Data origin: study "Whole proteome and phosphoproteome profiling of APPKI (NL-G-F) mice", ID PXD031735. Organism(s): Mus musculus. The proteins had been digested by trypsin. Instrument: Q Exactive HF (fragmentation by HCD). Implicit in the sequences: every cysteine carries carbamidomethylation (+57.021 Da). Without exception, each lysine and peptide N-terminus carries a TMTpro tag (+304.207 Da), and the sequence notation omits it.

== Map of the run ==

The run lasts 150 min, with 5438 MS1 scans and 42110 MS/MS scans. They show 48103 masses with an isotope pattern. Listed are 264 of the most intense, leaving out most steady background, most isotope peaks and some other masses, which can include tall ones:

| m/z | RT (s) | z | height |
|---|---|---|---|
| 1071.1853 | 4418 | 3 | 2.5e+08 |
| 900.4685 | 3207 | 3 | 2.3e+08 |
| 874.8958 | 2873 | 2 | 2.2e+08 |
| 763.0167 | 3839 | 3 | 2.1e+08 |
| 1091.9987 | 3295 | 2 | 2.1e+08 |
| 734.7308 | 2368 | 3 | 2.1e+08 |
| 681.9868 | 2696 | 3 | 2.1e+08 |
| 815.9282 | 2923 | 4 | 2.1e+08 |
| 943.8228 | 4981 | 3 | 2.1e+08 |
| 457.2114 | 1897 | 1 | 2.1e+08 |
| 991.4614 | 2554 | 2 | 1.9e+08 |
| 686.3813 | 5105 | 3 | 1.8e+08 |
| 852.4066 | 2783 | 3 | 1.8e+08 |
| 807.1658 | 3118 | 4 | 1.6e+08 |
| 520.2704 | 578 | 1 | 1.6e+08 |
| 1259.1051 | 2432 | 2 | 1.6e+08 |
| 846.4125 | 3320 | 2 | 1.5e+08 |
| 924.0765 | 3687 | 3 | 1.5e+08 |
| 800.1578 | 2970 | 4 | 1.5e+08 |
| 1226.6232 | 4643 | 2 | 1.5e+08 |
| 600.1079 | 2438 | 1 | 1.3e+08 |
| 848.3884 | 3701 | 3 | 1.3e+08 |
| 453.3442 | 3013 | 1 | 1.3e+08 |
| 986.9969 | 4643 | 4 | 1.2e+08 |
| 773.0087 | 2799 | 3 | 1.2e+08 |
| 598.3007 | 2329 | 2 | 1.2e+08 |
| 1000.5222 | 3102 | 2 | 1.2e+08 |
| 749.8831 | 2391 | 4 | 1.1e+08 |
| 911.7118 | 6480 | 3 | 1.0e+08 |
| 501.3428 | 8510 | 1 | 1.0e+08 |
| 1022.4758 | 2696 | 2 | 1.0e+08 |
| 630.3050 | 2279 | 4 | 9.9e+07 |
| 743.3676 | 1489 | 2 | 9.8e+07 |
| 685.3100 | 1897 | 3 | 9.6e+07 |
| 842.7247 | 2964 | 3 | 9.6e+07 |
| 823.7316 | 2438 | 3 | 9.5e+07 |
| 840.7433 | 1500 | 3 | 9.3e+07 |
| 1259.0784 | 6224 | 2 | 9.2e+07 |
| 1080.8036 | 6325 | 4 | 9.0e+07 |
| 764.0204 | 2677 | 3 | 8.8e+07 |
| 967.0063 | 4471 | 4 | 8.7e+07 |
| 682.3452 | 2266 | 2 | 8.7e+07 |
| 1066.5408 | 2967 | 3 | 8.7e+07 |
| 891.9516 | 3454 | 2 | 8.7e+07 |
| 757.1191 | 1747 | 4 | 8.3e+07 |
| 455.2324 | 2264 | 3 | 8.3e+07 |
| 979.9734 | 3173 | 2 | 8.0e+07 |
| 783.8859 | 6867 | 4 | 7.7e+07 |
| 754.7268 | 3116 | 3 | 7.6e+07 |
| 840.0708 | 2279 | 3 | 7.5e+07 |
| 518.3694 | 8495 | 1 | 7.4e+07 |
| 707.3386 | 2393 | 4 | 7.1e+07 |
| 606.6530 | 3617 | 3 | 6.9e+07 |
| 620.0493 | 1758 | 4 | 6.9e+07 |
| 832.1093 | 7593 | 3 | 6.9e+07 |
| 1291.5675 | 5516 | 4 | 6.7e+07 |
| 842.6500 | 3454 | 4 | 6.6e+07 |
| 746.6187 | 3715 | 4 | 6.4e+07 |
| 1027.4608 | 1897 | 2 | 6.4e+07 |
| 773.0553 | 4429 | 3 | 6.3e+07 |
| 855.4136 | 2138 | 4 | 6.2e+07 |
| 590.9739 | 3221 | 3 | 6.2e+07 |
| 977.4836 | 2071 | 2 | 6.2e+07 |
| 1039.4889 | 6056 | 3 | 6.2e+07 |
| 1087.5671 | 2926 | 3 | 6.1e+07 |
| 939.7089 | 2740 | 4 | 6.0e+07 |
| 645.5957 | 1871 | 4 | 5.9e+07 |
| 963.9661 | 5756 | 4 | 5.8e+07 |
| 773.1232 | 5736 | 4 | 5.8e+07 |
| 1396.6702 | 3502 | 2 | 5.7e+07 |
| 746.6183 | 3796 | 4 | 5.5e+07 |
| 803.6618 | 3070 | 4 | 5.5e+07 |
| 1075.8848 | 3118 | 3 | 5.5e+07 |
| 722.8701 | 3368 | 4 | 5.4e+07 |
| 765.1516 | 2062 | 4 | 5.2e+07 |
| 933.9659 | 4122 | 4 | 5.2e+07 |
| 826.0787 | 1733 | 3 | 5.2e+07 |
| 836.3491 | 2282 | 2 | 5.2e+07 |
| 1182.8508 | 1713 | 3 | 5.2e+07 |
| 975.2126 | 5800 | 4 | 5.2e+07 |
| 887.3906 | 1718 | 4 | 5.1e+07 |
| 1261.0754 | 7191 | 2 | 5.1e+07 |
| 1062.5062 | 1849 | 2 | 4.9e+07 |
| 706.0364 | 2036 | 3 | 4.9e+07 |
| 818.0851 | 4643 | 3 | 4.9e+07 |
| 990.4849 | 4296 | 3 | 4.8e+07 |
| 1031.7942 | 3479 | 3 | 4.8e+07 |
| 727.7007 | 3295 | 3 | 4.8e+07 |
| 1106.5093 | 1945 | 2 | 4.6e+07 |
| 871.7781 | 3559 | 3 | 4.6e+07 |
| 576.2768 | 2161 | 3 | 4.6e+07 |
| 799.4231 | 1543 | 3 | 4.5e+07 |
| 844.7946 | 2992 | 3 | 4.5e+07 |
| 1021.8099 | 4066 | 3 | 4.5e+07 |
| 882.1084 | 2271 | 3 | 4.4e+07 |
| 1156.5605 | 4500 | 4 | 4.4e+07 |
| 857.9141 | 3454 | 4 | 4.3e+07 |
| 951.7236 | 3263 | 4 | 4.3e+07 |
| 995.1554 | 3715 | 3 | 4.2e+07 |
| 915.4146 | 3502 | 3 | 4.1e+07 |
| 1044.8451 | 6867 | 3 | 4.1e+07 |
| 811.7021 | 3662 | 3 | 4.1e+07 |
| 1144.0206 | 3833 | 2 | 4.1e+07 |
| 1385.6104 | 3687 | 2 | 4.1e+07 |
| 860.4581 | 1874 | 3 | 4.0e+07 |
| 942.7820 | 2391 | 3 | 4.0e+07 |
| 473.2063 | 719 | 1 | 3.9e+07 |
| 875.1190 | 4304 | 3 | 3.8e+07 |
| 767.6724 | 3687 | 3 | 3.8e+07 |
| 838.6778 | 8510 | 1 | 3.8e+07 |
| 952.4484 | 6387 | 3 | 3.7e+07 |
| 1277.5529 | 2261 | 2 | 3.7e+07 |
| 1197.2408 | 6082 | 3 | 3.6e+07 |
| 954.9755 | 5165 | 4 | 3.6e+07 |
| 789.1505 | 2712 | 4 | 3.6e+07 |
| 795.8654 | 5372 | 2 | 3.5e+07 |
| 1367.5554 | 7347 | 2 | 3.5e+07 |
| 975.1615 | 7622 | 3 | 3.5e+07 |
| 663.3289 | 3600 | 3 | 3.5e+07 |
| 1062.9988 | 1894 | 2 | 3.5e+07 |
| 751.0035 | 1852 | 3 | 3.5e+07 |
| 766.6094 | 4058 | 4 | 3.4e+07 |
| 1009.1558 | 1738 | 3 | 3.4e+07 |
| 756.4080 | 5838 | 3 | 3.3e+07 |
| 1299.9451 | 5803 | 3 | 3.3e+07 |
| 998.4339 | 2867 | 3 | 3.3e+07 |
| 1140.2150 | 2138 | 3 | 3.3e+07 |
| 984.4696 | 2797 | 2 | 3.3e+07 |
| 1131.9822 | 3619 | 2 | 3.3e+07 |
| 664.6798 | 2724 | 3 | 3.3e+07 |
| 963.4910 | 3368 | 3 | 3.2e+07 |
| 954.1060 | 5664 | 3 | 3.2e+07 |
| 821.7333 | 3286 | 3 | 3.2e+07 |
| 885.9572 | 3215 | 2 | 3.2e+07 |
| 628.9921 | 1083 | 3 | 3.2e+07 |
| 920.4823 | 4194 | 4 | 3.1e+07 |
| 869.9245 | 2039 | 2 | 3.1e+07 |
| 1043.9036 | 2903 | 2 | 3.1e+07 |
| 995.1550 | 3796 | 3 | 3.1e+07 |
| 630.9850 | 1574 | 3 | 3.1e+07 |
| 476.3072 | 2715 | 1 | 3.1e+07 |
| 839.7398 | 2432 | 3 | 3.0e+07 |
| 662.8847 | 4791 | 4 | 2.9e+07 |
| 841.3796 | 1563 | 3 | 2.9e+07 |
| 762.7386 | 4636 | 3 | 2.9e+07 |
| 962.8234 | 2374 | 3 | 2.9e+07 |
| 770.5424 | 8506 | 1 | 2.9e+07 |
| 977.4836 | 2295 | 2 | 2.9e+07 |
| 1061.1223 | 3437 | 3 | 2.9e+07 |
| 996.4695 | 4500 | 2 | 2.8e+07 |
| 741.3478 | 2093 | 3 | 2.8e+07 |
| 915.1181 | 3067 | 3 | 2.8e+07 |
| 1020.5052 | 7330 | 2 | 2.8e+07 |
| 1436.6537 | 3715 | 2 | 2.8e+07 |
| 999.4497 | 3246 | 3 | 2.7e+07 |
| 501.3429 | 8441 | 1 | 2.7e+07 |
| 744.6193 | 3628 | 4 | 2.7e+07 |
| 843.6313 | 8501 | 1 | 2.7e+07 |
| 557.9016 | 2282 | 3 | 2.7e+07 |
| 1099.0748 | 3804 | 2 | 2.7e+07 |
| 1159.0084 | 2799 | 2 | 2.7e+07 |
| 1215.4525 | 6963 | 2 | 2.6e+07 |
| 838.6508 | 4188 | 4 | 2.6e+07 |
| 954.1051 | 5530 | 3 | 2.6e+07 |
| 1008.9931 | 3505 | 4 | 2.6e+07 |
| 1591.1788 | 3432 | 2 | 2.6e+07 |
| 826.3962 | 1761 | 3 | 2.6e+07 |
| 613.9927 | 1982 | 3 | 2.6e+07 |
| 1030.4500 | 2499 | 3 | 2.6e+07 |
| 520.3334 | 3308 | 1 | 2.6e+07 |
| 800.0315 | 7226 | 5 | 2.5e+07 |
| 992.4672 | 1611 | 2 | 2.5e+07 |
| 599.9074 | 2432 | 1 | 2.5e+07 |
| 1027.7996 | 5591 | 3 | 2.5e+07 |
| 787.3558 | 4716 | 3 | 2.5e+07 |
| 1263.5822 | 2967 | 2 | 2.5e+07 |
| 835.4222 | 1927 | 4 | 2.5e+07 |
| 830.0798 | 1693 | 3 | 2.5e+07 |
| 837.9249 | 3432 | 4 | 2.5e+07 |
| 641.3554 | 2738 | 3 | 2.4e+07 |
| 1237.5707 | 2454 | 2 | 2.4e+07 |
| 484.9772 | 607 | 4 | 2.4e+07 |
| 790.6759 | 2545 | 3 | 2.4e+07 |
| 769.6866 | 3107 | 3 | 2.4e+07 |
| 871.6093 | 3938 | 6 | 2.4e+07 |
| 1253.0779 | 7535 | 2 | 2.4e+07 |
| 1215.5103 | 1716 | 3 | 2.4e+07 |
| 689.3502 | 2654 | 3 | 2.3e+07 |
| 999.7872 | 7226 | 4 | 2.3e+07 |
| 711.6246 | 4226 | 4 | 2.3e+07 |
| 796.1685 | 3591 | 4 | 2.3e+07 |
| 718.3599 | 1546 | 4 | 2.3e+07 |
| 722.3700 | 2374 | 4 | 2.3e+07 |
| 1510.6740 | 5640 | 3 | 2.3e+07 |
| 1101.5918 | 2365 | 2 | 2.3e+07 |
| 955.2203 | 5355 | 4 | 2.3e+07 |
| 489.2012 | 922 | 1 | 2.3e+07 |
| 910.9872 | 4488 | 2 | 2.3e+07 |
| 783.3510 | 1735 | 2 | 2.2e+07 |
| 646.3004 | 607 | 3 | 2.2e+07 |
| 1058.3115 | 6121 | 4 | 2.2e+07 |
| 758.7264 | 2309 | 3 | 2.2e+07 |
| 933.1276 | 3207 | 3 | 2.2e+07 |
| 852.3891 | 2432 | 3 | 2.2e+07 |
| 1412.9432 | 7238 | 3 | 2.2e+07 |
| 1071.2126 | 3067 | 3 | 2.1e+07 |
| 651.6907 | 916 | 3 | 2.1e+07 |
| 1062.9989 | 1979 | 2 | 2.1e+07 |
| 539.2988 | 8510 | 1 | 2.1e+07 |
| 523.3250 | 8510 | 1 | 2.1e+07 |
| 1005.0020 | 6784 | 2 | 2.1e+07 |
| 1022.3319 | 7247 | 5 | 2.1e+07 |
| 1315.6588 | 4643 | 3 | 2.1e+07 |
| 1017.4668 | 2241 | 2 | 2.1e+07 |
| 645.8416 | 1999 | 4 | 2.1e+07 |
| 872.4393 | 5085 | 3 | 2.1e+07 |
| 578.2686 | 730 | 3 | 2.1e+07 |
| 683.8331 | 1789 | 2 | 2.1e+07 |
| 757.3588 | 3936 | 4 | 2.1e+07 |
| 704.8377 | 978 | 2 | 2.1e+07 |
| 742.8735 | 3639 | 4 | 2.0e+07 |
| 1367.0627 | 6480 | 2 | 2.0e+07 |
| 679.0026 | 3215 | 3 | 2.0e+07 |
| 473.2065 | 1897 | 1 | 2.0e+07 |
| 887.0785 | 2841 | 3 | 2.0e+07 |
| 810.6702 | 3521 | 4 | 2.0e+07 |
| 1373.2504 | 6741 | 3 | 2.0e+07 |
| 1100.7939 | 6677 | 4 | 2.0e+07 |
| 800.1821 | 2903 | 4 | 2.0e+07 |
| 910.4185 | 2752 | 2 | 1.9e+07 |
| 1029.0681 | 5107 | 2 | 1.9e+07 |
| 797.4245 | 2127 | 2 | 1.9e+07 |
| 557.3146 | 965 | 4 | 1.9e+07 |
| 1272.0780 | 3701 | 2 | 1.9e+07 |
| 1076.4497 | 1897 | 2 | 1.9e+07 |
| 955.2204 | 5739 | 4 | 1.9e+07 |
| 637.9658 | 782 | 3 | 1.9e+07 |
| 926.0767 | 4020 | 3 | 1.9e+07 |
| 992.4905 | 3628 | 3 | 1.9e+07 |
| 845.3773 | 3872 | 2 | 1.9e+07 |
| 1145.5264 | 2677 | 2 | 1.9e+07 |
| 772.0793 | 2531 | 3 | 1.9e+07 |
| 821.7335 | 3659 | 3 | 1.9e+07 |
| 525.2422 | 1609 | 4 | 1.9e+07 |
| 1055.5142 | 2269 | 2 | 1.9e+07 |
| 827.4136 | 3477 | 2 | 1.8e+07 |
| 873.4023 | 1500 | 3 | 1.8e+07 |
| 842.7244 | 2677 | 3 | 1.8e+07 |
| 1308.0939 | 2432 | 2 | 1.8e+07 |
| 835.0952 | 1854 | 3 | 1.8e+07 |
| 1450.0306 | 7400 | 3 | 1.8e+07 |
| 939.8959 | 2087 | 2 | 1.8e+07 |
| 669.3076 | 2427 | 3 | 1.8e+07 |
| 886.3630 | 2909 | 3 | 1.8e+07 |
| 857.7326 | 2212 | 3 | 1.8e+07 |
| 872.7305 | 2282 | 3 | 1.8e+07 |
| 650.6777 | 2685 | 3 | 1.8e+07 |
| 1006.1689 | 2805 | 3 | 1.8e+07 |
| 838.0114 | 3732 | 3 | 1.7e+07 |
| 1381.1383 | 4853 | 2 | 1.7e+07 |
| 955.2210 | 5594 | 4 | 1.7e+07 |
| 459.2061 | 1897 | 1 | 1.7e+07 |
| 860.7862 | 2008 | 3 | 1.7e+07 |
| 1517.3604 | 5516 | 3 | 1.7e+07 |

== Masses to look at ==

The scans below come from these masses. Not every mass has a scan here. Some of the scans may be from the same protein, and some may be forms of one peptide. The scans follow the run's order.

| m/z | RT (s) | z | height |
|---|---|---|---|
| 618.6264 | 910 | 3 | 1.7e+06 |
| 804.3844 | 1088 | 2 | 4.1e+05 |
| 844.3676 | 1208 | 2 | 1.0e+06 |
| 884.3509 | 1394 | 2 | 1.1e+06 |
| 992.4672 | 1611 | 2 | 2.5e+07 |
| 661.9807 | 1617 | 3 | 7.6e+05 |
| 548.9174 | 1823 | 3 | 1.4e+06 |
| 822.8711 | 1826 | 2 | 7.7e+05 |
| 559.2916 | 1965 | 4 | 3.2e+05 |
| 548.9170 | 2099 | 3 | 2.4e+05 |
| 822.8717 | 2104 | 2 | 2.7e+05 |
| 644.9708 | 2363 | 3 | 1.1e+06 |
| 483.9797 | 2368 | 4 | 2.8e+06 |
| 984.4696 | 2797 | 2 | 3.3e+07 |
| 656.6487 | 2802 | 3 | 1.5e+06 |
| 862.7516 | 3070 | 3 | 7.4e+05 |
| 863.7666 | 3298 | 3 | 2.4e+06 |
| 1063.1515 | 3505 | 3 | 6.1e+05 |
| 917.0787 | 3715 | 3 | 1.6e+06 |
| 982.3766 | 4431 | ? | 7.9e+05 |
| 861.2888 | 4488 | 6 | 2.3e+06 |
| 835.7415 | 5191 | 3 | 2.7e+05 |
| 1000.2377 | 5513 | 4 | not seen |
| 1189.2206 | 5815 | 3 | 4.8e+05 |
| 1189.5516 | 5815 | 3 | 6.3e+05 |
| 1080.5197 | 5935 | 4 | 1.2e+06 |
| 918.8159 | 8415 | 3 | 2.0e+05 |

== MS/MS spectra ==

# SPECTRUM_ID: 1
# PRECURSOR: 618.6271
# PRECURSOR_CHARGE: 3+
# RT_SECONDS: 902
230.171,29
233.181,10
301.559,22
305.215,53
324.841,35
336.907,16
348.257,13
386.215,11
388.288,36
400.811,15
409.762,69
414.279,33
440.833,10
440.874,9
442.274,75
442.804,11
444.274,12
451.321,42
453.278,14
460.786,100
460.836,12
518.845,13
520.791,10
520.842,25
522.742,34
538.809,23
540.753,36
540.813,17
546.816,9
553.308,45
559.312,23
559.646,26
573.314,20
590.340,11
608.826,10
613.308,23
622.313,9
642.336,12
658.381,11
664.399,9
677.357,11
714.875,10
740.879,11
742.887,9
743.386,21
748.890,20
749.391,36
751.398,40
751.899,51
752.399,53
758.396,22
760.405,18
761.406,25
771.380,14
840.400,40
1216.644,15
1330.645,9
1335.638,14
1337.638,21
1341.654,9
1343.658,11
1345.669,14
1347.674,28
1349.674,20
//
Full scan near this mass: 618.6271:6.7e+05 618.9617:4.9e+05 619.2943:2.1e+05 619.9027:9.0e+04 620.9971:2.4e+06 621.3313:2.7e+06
Call: HMS(ph)ES(ph)PNRK
P(correct): 99%
Source protein: Peptidyl-prolyl cis-trans isomerase G (Ppig, A2AR02)
Interpreted peaks: 305.215 whole tag | 409.762 y_4²⁺ | 414.279 a_1 | 442.274 b_1 | 444.274 y_5-H3PO4²⁺ | 451.321 y_1 | 573.314 b_2 | 642.336 b_3-H3PO4 | 771.380 b_4-H3PO4

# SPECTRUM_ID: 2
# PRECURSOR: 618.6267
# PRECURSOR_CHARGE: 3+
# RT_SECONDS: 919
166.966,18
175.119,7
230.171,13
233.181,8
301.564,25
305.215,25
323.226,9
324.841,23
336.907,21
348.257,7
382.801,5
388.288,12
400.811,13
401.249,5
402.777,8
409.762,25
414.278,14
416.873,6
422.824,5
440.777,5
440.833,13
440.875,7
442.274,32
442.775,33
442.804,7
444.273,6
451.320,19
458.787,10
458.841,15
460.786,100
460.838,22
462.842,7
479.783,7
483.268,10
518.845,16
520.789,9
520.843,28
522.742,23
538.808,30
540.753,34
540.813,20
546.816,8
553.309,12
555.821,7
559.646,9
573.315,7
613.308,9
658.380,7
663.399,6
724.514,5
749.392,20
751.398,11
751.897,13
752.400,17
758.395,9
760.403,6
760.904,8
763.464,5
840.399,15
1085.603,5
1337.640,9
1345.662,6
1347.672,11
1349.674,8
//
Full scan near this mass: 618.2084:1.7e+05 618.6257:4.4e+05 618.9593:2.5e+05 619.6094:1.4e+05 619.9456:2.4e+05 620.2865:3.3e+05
The same precursor as scan 1 and at about the same time. The peaks in common include that scan's b_1, b_2, y_1 and y_4²⁺.
Call: HMS(ph)ES(ph)PNRK
P(correct): 90%
Source protein: Peptidyl-prolyl cis-trans isomerase G (Ppig, A2AR02)
Interpreted peaks: 305.215 whole tag | 401.249 y_4-NH3²⁺ | 409.762 y_4²⁺ | 414.278 a_1 | 442.274 b_1 | 444.273 y_5-H3PO4²⁺ | 451.320 y_1 | 573.315 b_2

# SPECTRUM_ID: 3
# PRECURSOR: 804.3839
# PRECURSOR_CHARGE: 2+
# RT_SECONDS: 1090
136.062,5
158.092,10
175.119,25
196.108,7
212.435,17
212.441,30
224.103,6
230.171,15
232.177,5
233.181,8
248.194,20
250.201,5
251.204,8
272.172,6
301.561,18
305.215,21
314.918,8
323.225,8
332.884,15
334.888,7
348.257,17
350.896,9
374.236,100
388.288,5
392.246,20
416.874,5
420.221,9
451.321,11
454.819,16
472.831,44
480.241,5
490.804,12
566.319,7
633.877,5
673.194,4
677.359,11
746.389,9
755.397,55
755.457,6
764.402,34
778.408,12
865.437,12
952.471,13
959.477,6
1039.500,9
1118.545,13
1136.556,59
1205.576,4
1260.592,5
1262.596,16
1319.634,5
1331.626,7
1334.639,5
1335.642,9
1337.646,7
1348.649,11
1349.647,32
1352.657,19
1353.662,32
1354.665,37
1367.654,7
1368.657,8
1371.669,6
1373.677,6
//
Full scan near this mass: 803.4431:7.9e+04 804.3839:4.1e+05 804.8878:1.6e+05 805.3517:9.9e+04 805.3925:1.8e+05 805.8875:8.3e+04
Call: S(ph)PSSSTGSIASSR
P(correct): 98%
Source protein: Disintegrin and metalloproteinase domain-containing protein 22 (Adam22, Q9R1V6)
Interpreted peaks: 158.092 y_1-NH3 | 175.119 y_1 | 305.215 whole tag | 420.221 y_4 | 677.359 y_7 | 755.397 p-H3PO4²⁺ | 778.408 y_8 | 865.437 y_9 | 952.471 y_10 | 1039.500 y_11 | 1118.545 y_12-H2O | 1136.556 y_12

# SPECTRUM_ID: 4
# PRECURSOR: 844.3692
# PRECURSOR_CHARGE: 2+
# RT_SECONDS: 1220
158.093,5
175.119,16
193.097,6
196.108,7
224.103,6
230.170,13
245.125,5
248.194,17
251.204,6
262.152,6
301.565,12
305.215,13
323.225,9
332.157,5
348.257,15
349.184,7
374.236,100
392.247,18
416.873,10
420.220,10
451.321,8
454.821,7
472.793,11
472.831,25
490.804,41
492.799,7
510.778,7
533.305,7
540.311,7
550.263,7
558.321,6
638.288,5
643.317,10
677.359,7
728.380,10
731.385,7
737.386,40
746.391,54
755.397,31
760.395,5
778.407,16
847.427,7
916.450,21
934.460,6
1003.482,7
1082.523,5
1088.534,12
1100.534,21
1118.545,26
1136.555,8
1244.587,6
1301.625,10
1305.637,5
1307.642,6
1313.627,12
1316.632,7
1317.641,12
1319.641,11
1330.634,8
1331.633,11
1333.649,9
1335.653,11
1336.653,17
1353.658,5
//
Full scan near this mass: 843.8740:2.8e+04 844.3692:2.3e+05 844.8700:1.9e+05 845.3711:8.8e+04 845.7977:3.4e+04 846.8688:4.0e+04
Against scan 3, the neutral mass is about 79.97 Da heavier. Shared peaks include that scan's y_1, y_4, y_7 and y_8.
Call: S(ph)PSSS(ph)TGSIASSR
P(correct): 75%
Could also be: S(ph)PSS(ph)STGSIASSR, 10%; S(ph)PSSST(ph)GSIASSR, 5%
These differ only in where the modification sits.
Source protein: Disintegrin and metalloproteinase domain-containing protein 22 (Adam22, Q9R1V6)
Interpreted peaks for the first candidate: 158.093 y_1-NH3 | 175.119 y_1 | 245.125 y_2-NH3 | 262.152 y_2 | 305.215 whole tag | 332.157 y_3-NH3 | 349.184 y_3 | 420.220 y_4 | 533.305 y_5 | 558.321 b_3-H3PO4 | 638.288 b_3-H2O | 677.359 y_7 | 760.395 y_8-H2O | 778.407 y_8 | 847.427 y_9-H3PO4 | 934.460 y_10-H3PO4 | 1118.545 y_12-H3PO4

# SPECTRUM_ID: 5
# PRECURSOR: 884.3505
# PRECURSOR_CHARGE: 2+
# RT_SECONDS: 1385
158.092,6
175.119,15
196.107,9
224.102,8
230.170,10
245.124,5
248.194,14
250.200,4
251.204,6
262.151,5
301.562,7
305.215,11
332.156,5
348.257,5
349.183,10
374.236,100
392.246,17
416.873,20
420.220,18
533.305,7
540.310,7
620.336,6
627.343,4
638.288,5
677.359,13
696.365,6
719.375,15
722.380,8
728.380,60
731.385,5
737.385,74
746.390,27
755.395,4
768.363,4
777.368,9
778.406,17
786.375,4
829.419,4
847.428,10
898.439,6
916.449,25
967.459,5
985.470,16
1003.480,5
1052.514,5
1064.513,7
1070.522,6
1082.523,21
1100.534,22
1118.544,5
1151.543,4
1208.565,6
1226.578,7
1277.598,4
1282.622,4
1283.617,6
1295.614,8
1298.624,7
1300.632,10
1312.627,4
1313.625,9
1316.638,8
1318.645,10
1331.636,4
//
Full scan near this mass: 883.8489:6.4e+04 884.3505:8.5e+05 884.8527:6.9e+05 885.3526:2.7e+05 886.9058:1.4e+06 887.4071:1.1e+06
Against scan 3, this peptide measures about 159.93 Da heavier. Recurring here: scan 3's y_1, y_4, y_7 and y_8.
Call: S(ph)PS(ph)SS(ph)TGSIASSR
P(correct): 65%
Could also be: S(ph)PSS(ph)S(ph)TGSIASSR, 15%; SPS(ph)S(ph)S(ph)TGSIASSR, 10%; S(ph)PS(ph)S(ph)STGSIASSR, 5%
These differ only in where the modification sits.
Source protein: Disintegrin and metalloproteinase domain-containing protein 22 (Adam22, Q9R1V6)
Interpreted peaks for the first candidate: 158.092 y_1-NH3 | 175.119 y_1 | 245.124 y_2-NH3 | 262.151 y_2 | 305.215 whole tag | 332.156 y_3-NH3 | 349.183 y_3 | 420.220 y_4 | 533.305 y_5 | 620.336 y_6 | 638.288 b_3-H3PO4 | 677.359 y_7 | 778.406 y_8 | 847.428 y_9-H3PO4

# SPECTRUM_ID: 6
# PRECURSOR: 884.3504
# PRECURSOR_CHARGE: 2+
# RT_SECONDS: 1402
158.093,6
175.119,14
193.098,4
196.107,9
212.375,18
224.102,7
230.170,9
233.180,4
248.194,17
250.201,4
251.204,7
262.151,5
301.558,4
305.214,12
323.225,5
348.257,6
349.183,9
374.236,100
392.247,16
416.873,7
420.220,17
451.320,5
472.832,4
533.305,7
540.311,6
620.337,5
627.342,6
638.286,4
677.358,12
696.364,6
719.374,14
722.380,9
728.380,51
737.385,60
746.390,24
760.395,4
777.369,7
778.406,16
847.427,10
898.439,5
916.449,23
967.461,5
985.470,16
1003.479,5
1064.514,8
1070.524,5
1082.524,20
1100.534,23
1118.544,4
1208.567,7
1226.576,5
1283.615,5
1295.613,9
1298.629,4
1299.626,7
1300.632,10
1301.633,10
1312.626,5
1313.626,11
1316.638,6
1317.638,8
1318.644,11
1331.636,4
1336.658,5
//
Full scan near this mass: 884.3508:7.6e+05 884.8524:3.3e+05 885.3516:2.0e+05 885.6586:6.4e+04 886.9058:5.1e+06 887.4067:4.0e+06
Call: S(ph)PS(ph)SS(ph)TGSIASSR
P(correct): 35%
Could also be: SPS(ph)S(ph)S(ph)TGSIASSR, 25%; S(ph)PSS(ph)S(ph)TGSIASSR, 15%
These differ only in where the modification sits.
Source protein: Disintegrin and metalloproteinase domain-containing protein 22 (Adam22, Q9R1V6), if the peptide is right
Interpreted peaks for the first candidate: 158.093 y_1-NH3 | 175.119 y_1 | 262.151 y_2 | 305.214 whole tag | 349.183 y_3 | 420.220 y_4 | 533.305 y_5 | 620.337 y_6 | 638.286 b_3-H3PO4 | 677.358 y_7 | 760.395 y_8-H2O | 778.406 y_8 | 847.427 y_9-H3PO4

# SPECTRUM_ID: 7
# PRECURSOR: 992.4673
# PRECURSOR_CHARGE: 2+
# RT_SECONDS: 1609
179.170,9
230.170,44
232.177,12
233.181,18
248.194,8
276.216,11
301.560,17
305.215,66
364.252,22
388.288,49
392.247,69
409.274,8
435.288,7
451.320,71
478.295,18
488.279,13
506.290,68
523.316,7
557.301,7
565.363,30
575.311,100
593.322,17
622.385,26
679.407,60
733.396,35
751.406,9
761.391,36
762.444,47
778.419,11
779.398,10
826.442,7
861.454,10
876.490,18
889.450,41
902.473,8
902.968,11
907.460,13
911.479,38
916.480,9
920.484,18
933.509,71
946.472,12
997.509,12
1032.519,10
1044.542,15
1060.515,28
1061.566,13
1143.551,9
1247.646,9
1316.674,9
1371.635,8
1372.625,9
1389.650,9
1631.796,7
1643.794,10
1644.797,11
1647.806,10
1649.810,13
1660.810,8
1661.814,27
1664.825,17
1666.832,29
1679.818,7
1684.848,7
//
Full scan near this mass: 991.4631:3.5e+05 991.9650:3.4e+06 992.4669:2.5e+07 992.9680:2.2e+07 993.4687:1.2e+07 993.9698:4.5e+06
Call: SNS(ph)WQGNM(ox)GGNK
P(correct): 99%
Source protein: Disintegrin and metalloproteinase domain-containing protein 22 (Adam22, Q9R1V6)
Interpreted peaks: 305.215 whole tag | 364.252 a_1 | 392.247 b_1 | 451.320 y_1 | 478.295 a_2 | 488.279 b_2-H2O | 506.290 b_2 | 565.363 y_2 | 575.311 b_3-H3PO4 | 622.385 y_3 | 679.407 y_4 | 761.391 b_4-H3PO4 | 762.444 y_5-CH4SO | 826.442 y_5 | 876.490 y_6-CH4SO | 889.450 b_5-H3PO4 | 933.509 y_7-CH4SO | 946.472 b_6-H3PO4 | 997.509 y_7 | 1060.515 b_7-H3PO4 | 1061.566 y_8-CH4SO | 1247.646 y_9-CH4SO

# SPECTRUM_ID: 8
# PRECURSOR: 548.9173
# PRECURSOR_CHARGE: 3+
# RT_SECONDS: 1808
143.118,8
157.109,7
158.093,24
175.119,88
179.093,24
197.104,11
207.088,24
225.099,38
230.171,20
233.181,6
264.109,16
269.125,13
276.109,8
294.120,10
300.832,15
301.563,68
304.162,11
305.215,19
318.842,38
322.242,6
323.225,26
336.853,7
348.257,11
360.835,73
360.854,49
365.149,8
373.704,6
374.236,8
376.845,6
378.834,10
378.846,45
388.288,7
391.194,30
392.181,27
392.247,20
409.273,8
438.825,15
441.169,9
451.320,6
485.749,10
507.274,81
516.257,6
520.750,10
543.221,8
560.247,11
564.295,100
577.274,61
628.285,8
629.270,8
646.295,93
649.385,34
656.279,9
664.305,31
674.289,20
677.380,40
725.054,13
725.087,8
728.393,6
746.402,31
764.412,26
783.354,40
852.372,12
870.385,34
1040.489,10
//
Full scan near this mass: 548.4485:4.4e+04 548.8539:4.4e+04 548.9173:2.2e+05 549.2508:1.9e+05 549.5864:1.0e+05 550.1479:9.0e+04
Call: SN(deam)GLSHS(ph)WSER
P(correct): 90%
Source protein: Disintegrin and metalloproteinase domain-containing protein 22 (Adam22, Q9R1V6)
Interpreted peaks: 157.109 y_1-H2O | 158.093 y_1-NH3 | 175.119 y_1 | 197.104 int SH-CO | 207.088 int SH-H2O | 225.099 int SH | 304.162 y_2 | 305.215 whole tag | 391.194 y_3 | 392.181 y_6-H3PO4²⁺ | 392.247 b_1 | 441.169 y_6²⁺ | 485.749 b_7-H3PO4²⁺ | 507.274 b_2 | 516.257 p-H3PO4³⁺ | 520.750 y_9-H3PO4²⁺ | 560.247 y_4-NH3 | 564.295 b_3 | 577.274 y_4 | 646.295 y_5-H3PO4 | 649.385 a_4 | 677.380 b_4 | 746.402 b_5-H2O | 764.412 b_5 | 783.354 y_6-H3PO4 | 870.385 y_7-H3PO4 | 1040.489 y_9-H3PO4

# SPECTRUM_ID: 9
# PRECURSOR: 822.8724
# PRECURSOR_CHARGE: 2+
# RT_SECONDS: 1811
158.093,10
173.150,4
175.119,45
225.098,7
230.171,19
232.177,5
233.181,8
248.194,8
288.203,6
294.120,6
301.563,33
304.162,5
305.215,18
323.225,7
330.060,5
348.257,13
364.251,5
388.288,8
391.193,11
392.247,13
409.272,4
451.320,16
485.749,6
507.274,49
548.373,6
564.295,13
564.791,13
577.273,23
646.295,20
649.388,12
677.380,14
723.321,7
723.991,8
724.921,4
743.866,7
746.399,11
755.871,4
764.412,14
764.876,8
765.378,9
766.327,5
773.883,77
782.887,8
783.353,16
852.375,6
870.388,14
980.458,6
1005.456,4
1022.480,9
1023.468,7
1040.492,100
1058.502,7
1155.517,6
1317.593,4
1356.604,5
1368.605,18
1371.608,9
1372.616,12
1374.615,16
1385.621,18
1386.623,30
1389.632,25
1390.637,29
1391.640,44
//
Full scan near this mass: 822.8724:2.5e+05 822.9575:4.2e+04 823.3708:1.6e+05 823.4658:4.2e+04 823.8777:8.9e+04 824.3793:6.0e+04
The same neutral mass as scan 8, in a different charge state and at about the same time. A modification may sit on another residue here, which would move the fragments between the two sites. The peaks in common include scan 8's b_1, b_2, b_3, b_4, y_1, y_2, y_3 and y_4.
Call: SN(deam)GLS(ph)HSWSER
P(correct): 90%
Source protein: Disintegrin and metalloproteinase domain-containing protein 22 (Adam22, Q9R1V6)
Interpreted peaks: 158.093 y_1-NH3 | 175.119 y_1 | 225.098 int HS | 304.162 y_2 | 305.215 whole tag | 364.251 a_1 | 391.193 y_3 | 392.247 b_1 | 485.749 b_7-H3PO4²⁺ | 507.274 b_2 | 564.295 b_3 | 577.273 y_4 | 646.295 y_5-H2O | 649.388 a_4 | 677.380 b_4 | 746.399 b_5-H3PO4 | 773.883 p-H3PO4²⁺ | 783.353 y_6-H2O | 870.388 y_7-H3PO4 | 1040.492 y_9-H3PO4 | 1155.517 y_10-H3PO4

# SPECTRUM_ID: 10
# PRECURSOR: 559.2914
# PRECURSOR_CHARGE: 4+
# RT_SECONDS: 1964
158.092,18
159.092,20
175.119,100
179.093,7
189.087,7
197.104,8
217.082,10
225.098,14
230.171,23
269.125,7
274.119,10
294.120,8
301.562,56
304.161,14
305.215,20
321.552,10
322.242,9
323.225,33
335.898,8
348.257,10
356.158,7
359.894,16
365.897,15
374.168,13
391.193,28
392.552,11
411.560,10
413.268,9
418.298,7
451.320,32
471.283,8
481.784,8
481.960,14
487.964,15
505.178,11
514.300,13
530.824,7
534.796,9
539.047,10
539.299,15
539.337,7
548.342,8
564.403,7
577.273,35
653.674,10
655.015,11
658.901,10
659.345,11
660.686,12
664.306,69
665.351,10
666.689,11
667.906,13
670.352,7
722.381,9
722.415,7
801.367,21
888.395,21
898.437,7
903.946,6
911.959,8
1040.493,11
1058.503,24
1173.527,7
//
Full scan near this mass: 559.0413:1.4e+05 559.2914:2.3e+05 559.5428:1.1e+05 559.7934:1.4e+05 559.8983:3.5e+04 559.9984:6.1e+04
Call: KRS(ph)N(deam)GLSHSWSER at M+1
P(correct): 90%
Source protein: Disintegrin and metalloproteinase domain-containing protein 22 (Adam22, Q9R1V6)
Interpreted peaks: 158.092 y_1-NH3 | 159.092 W immonium | 175.119 y_1 | 189.087 int SE-CO | 197.104 int SH-CO | 217.082 int SE | 225.098 int SH | 274.119 int SW | 304.161 y_2 | 305.215 whole tag | 374.168 y_3-NH3 | 391.193 y_3 | 392.552 b_4³⁺ | 411.560 b_5³⁺ | 539.337 b_4-H3PO4²⁺ | 577.273 y_4 | 664.306 y_5 | 667.906 b_7-H3PO4²⁺ | 801.367 y_6 | 888.395 y_7 | 1040.493 y_9-H2O | 1058.503 y_9 | 1173.527 y_10

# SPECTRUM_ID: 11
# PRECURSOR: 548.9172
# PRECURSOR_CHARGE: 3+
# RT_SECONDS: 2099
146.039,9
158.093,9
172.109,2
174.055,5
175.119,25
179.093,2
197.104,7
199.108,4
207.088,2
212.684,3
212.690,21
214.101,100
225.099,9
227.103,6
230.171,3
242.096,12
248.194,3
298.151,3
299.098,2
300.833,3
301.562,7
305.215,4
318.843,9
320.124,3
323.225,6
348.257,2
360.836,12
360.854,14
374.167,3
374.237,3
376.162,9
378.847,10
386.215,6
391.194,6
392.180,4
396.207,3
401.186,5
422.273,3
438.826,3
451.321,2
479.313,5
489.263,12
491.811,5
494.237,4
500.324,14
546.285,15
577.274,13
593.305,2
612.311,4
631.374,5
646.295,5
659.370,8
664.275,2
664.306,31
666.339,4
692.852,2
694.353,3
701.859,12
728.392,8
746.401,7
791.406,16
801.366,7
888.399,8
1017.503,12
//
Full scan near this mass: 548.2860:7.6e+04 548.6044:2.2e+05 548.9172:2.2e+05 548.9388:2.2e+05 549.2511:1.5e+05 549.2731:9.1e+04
Same precursor as scan 8, but 5 min later. A modification may sit on another residue here, which would move the fragments between the two sites. Recurring here: that scan's y_1, y_3 and y_4.
Call: S(ph)N(deam)GLSHSWSER
P(correct): 90%
Source protein: Disintegrin and metalloproteinase domain-containing protein 22 (Adam22, Q9R1V6)
Interpreted peaks: 158.093 y_1-NH3 | 175.119 y_1 | 305.215 whole tag | 374.167 y_3-NH3 | 391.194 y_3 | 392.180 y_6-H2O²⁺ | 401.186 y_6²⁺ | 489.263 b_2-H3PO4 | 546.285 b_3-H3PO4 | 577.274 y_4 | 646.295 y_5-H2O | 659.370 b_4-H3PO4 | 664.306 y_5 | 746.401 b_5-H3PO4 | 801.366 y_6 | 888.399 y_7

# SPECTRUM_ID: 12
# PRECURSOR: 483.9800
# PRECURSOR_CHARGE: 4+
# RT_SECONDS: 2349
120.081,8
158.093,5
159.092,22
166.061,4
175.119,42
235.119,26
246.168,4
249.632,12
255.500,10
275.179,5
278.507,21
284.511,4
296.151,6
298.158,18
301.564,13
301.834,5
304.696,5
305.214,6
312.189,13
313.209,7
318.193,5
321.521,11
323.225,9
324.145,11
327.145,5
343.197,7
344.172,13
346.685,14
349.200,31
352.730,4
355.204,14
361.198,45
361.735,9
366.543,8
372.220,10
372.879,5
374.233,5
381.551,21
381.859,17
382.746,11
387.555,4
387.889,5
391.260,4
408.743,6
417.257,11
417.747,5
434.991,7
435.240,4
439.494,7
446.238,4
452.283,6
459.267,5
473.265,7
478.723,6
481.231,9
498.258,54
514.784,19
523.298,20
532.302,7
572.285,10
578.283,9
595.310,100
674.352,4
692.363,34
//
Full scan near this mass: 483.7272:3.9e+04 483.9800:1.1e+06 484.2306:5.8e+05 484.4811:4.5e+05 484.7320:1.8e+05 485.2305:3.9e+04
Call: FRRS(ph)ET(ph)PPHWR
P(correct): 99%
Source protein: Peptidyl-prolyl cis-trans isomerase G (Ppig, A2AR02)
Interpreted peaks: 120.081 F immonium | 158.093 y_1-NH3 | 159.092 W immonium | 175.119 y_1 | 235.119 int PH | 249.632 y_3²⁺ | 255.500 b_3³⁺ | 296.151 int HW-CO | 298.158 y_4²⁺ | 304.696 b_2²⁺ | 305.214 whole tag | 313.209 int RR | 324.145 int HW | 344.172 y_2-NH3 | 346.685 y_5²⁺ | 361.198 y_2 | 374.233 b_3-NH3²⁺ | 382.746 b_3²⁺ | 417.257 b_4-H3PO4²⁺ | 452.283 b_1 | 481.231 y_3-NH3 | 498.258 y_3 | 572.285 b_6-H3PO4²⁺ | 578.283 y_4-NH3 | 595.310 y_4 | 692.363 y_5

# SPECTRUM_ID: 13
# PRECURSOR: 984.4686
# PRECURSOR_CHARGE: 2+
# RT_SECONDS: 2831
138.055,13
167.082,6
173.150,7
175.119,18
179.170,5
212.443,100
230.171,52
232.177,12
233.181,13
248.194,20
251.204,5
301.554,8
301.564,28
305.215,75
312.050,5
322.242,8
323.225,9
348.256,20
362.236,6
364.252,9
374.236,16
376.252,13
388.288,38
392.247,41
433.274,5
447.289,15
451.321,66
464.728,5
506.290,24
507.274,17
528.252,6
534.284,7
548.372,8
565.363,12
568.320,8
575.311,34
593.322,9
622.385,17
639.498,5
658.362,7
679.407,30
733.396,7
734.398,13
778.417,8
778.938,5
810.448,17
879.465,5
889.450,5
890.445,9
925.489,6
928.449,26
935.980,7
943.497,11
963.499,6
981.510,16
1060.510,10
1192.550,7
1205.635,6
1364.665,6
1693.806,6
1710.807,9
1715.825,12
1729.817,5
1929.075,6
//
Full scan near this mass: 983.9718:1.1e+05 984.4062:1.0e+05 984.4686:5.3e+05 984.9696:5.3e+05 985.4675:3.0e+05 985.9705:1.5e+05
Compared with scan 7, this peptide measures about 16.00 Da lighter. Recurring here: that scan's b_1, b_2, y_1, y_2, y_3 and y_4. Moved by the same mass: scan 7's y_5 to 810.448, y_7 to 981.510.
Call: SNS(ph)WQGNMGGNK
P(correct): 99%
Source protein: Disintegrin and metalloproteinase domain-containing protein 22 (Adam22, Q9R1V6)
Interpreted peaks: 305.215 whole tag | 364.252 a_1 | 392.247 b_1 | 451.321 y_1 | 506.290 b_2 | 565.363 y_2 | 575.311 b_3-H3PO4 | 622.385 y_3 | 679.407 y_4 | 810.448 y_5 | 889.450 b_5-H3PO4 | 981.510 y_7 | 1060.510 b_7-H3PO4 | 1364.665 y_10-H3PO4

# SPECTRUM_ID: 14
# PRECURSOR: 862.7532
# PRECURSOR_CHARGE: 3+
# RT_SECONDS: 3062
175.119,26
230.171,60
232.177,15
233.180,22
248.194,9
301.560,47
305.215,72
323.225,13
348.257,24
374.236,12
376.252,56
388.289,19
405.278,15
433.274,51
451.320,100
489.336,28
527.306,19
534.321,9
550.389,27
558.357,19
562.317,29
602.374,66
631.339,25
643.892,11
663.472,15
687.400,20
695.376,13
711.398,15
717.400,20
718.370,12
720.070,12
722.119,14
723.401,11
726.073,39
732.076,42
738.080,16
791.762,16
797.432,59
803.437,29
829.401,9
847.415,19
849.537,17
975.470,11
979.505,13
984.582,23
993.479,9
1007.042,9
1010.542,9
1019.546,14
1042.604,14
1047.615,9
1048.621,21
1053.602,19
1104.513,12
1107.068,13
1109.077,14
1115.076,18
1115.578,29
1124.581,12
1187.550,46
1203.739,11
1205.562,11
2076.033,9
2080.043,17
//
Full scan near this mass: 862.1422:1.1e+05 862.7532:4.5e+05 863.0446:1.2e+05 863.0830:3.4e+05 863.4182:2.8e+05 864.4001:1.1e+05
Call: QES(ph)SEQET(ph)PTRGELVK
P(correct): 70%
Could also be: QESS(ph)EQET(ph)PTRGELVK, 25%
These differ only in where the modification sits.
Source protein: Spectrin beta chain (Sptbn4, Q8VIE5)
Interpreted peaks for the first candidate: 305.215 whole tag | 405.278 a_1 | 433.274 b_1 | 451.320 y_1 | 534.321 a_2 | 550.389 y_2 | 562.317 b_2 | 602.374 y_8²⁺ | 631.339 b_3-H3PO4 | 643.892 y_9-H3PO4²⁺ | 663.472 y_3 | 718.370 b_4-H3PO4 | 847.415 b_5-H3PO4 | 849.537 y_5 | 975.470 b_6-H3PO4 | 1104.513 b_7-H3PO4 | 1203.739 y_8

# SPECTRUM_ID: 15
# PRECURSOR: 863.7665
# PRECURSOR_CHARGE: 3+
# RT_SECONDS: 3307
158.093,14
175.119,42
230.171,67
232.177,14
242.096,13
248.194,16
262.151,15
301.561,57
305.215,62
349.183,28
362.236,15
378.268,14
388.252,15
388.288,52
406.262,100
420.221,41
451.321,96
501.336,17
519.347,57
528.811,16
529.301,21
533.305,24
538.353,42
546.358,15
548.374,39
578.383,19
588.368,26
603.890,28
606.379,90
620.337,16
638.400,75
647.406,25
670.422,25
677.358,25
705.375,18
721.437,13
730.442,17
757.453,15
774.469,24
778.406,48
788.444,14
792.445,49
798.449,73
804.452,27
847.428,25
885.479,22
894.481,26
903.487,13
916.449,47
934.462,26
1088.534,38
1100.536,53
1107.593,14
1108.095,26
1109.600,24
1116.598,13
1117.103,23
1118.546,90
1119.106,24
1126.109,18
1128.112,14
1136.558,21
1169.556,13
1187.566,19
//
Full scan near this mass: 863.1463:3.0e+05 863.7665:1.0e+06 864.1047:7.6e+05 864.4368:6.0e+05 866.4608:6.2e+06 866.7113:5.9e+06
Against scan 3, this peptide measures about 981.52 Da heavier. Shared peaks include scan 3's y_1, y_4, y_7 and y_8.
Call: TLSPAKS(ph)PSSS(ph)TGSIASSR
P(correct): 85%
Could also be: TLSPAKS(ph)PSS(ph)STGSIASSR, 10%
These differ only in where the modification sits.
Source protein: Disintegrin and metalloproteinase domain-containing protein 22 (Adam22, Q9R1V6)
Interpreted peaks for the first candidate: 158.093 y_1-NH3 | 175.119 y_1 | 262.151 y_2 | 305.215 whole tag | 349.183 y_3 | 378.268 a_1 | 406.262 b_1 | 420.221 y_4 | 501.336 b_2-H2O | 519.347 b_2 | 533.305 y_5 | 578.383 a_3 | 588.368 b_3-H2O | 603.890 b_6²⁺ | 606.379 b_3 | 620.337 y_6 | 638.400 b_7-H3PO4²⁺ | 677.358 y_7 | 730.442 b_9-H3PO4²⁺ | 774.469 b_5 | 778.406 y_8 | 847.428 y_9-H3PO4 | 934.462 y_10-H3PO4 | 1118.546 y_12-H3PO4

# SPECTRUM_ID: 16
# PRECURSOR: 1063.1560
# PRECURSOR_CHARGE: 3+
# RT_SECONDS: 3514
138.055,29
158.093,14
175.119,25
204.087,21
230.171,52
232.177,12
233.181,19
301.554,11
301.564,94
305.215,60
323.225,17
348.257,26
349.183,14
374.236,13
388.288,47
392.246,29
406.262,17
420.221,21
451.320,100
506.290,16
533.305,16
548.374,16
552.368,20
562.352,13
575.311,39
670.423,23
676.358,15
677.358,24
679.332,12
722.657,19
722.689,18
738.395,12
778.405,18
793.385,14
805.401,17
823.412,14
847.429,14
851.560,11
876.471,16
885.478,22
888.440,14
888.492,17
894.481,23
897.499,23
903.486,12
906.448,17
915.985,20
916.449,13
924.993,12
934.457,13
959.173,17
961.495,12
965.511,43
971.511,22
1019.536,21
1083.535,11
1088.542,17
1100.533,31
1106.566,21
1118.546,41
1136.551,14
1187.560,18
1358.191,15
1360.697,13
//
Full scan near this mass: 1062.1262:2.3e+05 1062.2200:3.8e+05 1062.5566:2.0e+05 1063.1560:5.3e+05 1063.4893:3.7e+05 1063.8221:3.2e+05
Call: SNSTET(ph)LSPAKS(ph)PSSS(ph)TGSIASSR
P(correct): 45%
Could also be: SNSTETLS(ph)PAKS(ph)PSSS(ph)TGSIASSR, 25%; SNSTET(ph)LS(ph)PAKSPSSS(ph)TGSIASSR, 10%
These differ only in where the modification sits.
Source protein: Disintegrin and metalloproteinase domain-containing protein 22 (Adam22, Q9R1V6)
Interpreted peaks for the first candidate: 158.093 y_1-NH3 | 175.119 y_1 | 305.215 whole tag | 349.183 y_3 | 392.246 b_1 | 420.221 y_4 | 506.290 b_2 | 533.305 y_5 | 575.311 b_3-H2O | 676.358 b_4-H2O | 677.358 y_7 | 778.405 y_8 | 805.401 b_5-H2O | 823.412 b_5 | 847.429 y_9-H3PO4 | 906.448 b_6-H3PO4 | 934.457 y_10-H3PO4 | 1019.536 b_7-H3PO4 | 1106.566 b_8-H3PO4 | 1118.546 y_12-H3PO4

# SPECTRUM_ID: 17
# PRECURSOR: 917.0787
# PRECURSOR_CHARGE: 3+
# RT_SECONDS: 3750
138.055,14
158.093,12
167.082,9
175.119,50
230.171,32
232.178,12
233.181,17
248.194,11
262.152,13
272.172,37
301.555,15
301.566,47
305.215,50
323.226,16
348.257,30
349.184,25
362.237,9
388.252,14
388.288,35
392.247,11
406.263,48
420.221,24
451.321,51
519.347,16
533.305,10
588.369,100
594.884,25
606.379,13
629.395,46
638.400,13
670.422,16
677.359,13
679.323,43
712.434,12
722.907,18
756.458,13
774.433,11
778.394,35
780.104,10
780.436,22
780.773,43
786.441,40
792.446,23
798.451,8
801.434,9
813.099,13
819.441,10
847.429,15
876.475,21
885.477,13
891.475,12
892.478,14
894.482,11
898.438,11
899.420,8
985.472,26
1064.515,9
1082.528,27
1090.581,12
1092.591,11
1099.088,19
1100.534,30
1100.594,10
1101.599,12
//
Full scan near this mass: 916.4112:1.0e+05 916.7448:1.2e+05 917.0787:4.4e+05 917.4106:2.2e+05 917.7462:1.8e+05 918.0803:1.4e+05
Call: TLS(ph)PAKSPS(ph)S(ph)S(ph)TGSIASSR
P(correct): 45%
Could also be: TLS(ph)PAKS(ph)PSS(ph)S(ph)TGSIASSR, 10%; TLS(ph)PAKS(ph)PS(ph)SS(ph)TGSIASSR, 5%
These differ only in where the modification sits.
Source protein: Disintegrin and metalloproteinase domain-containing protein 22 (Adam22, Q9R1V6), if the peptide is right
Interpreted peaks for the first candidate: 158.093 y_1-NH3 | 175.119 y_1 | 262.152 y_2 | 305.215 whole tag | 349.184 y_3 | 406.263 b_1 | 420.221 y_4 | 519.347 b_2 | 533.305 y_5 | 588.369 b_3-H3PO4 | 594.884 b_6-H3PO4²⁺ | 638.400 b_7-H3PO4²⁺ | 677.359 y_7 | 756.458 b_5-H3PO4 | 847.429 y_9-H3PO4

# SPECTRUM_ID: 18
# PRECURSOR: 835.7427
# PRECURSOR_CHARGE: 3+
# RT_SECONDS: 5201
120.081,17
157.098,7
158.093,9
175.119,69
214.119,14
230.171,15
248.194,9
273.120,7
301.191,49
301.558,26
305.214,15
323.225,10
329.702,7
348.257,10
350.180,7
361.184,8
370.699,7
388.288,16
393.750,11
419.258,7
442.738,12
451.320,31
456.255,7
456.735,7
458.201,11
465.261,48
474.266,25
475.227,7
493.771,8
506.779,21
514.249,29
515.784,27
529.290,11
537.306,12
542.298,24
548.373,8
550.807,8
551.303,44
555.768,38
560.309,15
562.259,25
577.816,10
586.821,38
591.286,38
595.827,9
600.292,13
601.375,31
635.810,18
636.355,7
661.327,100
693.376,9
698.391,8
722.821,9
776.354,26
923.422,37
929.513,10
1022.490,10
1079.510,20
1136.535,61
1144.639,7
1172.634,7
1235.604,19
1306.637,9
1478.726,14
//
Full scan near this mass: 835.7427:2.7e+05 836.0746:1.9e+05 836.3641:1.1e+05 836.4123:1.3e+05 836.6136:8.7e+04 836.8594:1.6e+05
Call: RGT(ph)GGVDTAAVGGVFDVSNADR
P(correct): 99%
Source protein: Creatine kinase B-type (Ckb, Q04447)
Interpreted peaks: 120.081 F immonium | 157.098 int GV | 158.093 y_1-NH3 | 175.119 y_1 | 214.119 int GGV | 273.120 y_2-NH3 | 301.191 b_3-H3PO4²⁺ | 305.214 whole tag | 329.702 b_4-H3PO4²⁺ | 350.180 b_3²⁺ | 361.184 y_3 | 456.735 b_6²⁺ | 458.201 y_4-NH3 | 465.261 b_7-H3PO4²⁺ | 475.227 y_4 | 514.249 b_7²⁺ | 515.784 b_8-H3PO4²⁺ | 551.303 b_9-H3PO4²⁺ | 555.768 b_8-H2O²⁺ | 562.259 y_5 | 586.821 b_10-H3PO4²⁺ | 591.286 b_9-H2O²⁺ | 600.292 b_9²⁺ | 601.375 b_3-H3PO4 | 635.810 b_10²⁺ | 636.355 b_11-H3PO4²⁺ | 661.327 y_6 | 693.376 b_13-H3PO4²⁺ | 776.354 y_7 | 923.422 y_8 | 929.513 b_7-H3PO4 | 1022.490 y_9 | 1079.510 y_10 | 1136.535 y_11 | 1172.634 b_10-H3PO4 | 1235.604 y_12 | 1306.637 y_13 | 1478.726 y_15

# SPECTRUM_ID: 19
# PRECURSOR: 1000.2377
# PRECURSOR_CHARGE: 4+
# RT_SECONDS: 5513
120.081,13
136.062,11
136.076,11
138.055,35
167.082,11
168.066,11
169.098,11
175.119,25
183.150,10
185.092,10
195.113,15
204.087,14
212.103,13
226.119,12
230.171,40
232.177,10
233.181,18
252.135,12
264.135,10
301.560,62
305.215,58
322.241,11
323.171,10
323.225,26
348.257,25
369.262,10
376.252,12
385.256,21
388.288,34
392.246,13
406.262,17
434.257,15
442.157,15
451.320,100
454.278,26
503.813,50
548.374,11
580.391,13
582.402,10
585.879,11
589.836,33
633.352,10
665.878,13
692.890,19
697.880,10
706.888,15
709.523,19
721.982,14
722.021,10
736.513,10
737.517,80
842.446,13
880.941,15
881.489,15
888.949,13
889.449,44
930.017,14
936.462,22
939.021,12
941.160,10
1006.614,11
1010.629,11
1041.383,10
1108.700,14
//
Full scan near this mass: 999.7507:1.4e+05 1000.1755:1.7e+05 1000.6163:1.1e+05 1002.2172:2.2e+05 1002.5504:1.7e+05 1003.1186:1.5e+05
Call: unidentified

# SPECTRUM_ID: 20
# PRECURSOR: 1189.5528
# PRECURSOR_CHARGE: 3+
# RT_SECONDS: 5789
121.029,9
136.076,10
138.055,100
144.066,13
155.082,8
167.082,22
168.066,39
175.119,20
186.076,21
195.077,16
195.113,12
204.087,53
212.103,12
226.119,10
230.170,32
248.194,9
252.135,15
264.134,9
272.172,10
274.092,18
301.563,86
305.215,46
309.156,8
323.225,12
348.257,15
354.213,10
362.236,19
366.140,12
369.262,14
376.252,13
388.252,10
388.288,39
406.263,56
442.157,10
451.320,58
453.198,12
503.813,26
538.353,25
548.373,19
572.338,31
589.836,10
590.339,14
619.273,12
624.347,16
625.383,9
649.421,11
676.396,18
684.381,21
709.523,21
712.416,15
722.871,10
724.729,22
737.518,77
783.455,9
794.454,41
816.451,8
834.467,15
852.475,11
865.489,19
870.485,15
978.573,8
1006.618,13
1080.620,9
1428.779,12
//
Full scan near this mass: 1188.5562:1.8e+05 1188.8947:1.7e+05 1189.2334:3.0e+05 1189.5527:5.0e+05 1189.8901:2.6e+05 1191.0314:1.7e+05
Call: KPGDGDS(ph)FYS(ph)DFPPGGSTNSASSSK at M+2
P(correct): 30%
Could also be: KPGDGDS(ph)FYSDFPPGGS(ph)TNSASSSK at M+2, 20%; KPGDGDS(ph)FYSDFPPGGST(ph)NSASSSK at M+2, 15%; KPGDGDS(ph)FY(ph)SDFPPGGSTNSASSSK at M+2, 10%
These differ only in where the modification sits.
Source protein: Disintegrin and metalloproteinase domain-containing protein 22 (Adam22, Q9R1V6), if the peptide is right
Interpreted peaks for the first candidate: 136.076 Y immonium | 212.103 int PGG | 252.135 int PPG | 305.215 whole tag | 309.156 int PPGG | 369.262 b_1²⁺ | 442.157 int PGDGD | 451.320 y_1 | 503.813 b_4²⁺ | 538.353 y_2 | 589.836 b_6²⁺ | 590.339 b_6²⁺ iso1 | 624.347 b_7-H3PO4²⁺ | 625.383 y_3 | 709.523 a_1 | 712.416 y_4 | 737.518 b_1 | 783.455 y_5 | 852.475 y_6-H2O | 870.485 y_6 | 1006.618 b_4

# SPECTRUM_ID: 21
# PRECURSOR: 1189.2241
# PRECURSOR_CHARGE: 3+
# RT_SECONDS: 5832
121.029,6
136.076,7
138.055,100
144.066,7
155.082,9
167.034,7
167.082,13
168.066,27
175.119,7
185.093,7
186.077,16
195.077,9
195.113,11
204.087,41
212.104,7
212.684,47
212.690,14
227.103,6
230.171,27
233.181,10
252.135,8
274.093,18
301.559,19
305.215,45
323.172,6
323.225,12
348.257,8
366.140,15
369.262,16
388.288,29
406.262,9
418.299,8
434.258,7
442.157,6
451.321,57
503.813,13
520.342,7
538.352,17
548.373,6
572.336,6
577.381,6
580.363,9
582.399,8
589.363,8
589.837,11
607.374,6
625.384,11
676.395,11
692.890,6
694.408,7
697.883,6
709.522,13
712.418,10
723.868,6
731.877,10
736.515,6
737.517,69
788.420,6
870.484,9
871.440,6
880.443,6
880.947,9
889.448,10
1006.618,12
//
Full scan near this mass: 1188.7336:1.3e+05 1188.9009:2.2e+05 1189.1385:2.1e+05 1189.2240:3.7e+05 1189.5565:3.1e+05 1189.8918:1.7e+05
Call: KPGDGDS(ph)FYSDFPPGGS(ph)TNSASSSK at M+1
P(correct): 30%
Could also be: KPGDGDSFYS(ph)DFPPGGS(ph)TNSASSSK at M+1, 20%; KPGDGDS(ph)FYSDFPPGGST(ph)NSASSSK at M+1, 20%; KPGDGDSFYS(ph)DFPPGGST(ph)NSASSSK at M+1, 15%
These differ only in where the modification sits.
Source protein: Disintegrin and metalloproteinase domain-containing protein 22 (Adam22, Q9R1V6), if the peptide is right
Interpreted peaks for the first candidate: 136.076 Y immonium | 212.104 int PGG | 252.135 int PPG | 305.215 whole tag | 369.262 b_1²⁺ | 442.157 int PGDGD | 451.321 y_1 | 503.813 b_4²⁺ | 520.342 y_2-H2O | 538.352 y_2 | 589.837 b_6²⁺ | 607.374 y_3-H2O | 625.384 y_3 | 694.408 y_4-H2O | 697.883 b_8-H3PO4²⁺ | 709.522 a_1 | 712.418 y_4 | 731.877 y_13-H3PO4²⁺ | 737.517 b_1 | 870.484 y_6 | 880.443 b_11-H3PO4²⁺ | 880.947 b_11-H3PO4²⁺ iso1 | 1006.618 b_4

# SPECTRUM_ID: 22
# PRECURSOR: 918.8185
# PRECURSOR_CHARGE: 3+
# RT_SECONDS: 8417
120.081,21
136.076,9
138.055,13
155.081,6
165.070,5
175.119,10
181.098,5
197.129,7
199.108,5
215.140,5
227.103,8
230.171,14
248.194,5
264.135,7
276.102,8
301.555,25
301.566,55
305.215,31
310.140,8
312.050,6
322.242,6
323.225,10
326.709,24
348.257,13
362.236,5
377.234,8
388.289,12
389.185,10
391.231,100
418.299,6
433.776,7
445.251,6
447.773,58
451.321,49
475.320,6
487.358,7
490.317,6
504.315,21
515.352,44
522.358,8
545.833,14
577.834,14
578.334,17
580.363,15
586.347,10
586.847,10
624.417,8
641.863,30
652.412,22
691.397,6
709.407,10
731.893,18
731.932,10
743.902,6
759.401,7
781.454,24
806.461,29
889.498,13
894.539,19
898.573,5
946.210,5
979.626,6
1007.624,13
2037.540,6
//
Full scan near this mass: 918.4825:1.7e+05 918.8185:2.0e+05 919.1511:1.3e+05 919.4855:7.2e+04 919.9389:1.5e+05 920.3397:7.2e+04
Call: no peptide assigned

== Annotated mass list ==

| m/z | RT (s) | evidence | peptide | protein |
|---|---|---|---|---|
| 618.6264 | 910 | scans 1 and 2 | HMS(ph)ES(ph)PNRK | Ppig |
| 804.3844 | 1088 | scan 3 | S(ph)PSSSTGSIASSR | Adam22 |
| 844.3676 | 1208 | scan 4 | S(ph)PSSS(ph)TGSIASSR (site uncertain) | Adam22 |
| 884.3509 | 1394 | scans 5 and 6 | S(ph)PS(ph)SS(ph)TGSIASSR (site uncertain) | Adam22 |
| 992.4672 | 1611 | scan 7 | SNS(ph)WQGNM(ox)GGNK | Adam22 |
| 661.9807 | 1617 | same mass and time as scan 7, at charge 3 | SNS(ph)WQGNM(ox)GGNK | Adam22 |
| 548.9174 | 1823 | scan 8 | SN(deam)GLSHS(ph)WSER | Adam22 |
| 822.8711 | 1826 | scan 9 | SN(deam)GLS(ph)HSWSER | Adam22 |
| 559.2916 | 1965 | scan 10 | KRS(ph)N(deam)GLSHSWSER at M+1 | Adam22 |
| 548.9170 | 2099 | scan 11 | S(ph)N(deam)GLSHSWSER | Adam22 |
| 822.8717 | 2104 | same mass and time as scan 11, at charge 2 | S(ph)N(deam)GLSHSWSER | Adam22 |
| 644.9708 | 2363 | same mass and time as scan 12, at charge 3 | FRRS(ph)ET(ph)PPHWR | Ppig |
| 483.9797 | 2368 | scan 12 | FRRS(ph)ET(ph)PPHWR | Ppig |
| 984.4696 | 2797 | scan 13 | SNS(ph)WQGNMGGNK | Adam22 |
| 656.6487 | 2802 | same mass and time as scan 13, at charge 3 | SNS(ph)WQGNMGGNK | Adam22 |
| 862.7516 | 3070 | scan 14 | QES(ph)SEQET(ph)PTRGELVK (site uncertain) | Sptbn4 |
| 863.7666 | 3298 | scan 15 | TLSPAKS(ph)PSSS(ph)TGSIASSR (site uncertain) | Adam22 |
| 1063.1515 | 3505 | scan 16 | SNSTET(ph)LSPAKS(ph)PSSS(ph)TGSIASSR (site uncertain) | Adam22 |
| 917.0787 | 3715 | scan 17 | TLS(ph)PAKSPS(ph)S(ph)S(ph)TGSIASSR (only a guess) | Adam22, if the peptide is right |
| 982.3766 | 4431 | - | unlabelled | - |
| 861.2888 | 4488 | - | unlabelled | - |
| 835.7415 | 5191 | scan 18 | RGT(ph)GGVDTAAVGGVFDVSNADR | Ckb |
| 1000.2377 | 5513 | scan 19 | unlabelled | - |
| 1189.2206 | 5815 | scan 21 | KPGDGDS(ph)FYSDFPPGGS(ph)TNSASSSK at M+1 (only a guess) | Adam22, if the peptide is right |
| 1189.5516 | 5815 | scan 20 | KPGDGDS(ph)FYS(ph)DFPPGGSTNSASSSK at M+2 (only a guess) | Adam22, if the peptide is right |
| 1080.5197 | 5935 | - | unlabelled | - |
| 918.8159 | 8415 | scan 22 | unlabelled | - |

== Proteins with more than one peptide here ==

- Scans 1, 2 and 12: 2 peptides of Peptidyl-prolyl cis-trans isomerase G (Ppig, A2AR02). These scans cover residues 351-361 and 409-417 of its 752 residues.
- Scans 3, 4, 5, 7, 8, 9, 10, 11, 13, 15 and 16: 6 peptides of Disintegrin and metalloproteinase domain-containing protein 22 (Adam22, Q9R1V6). These scans cover residues 800-812, 830-841 and 853-876 of its 904 residues. Scans 6, 17, 20 and 21 may belong here too.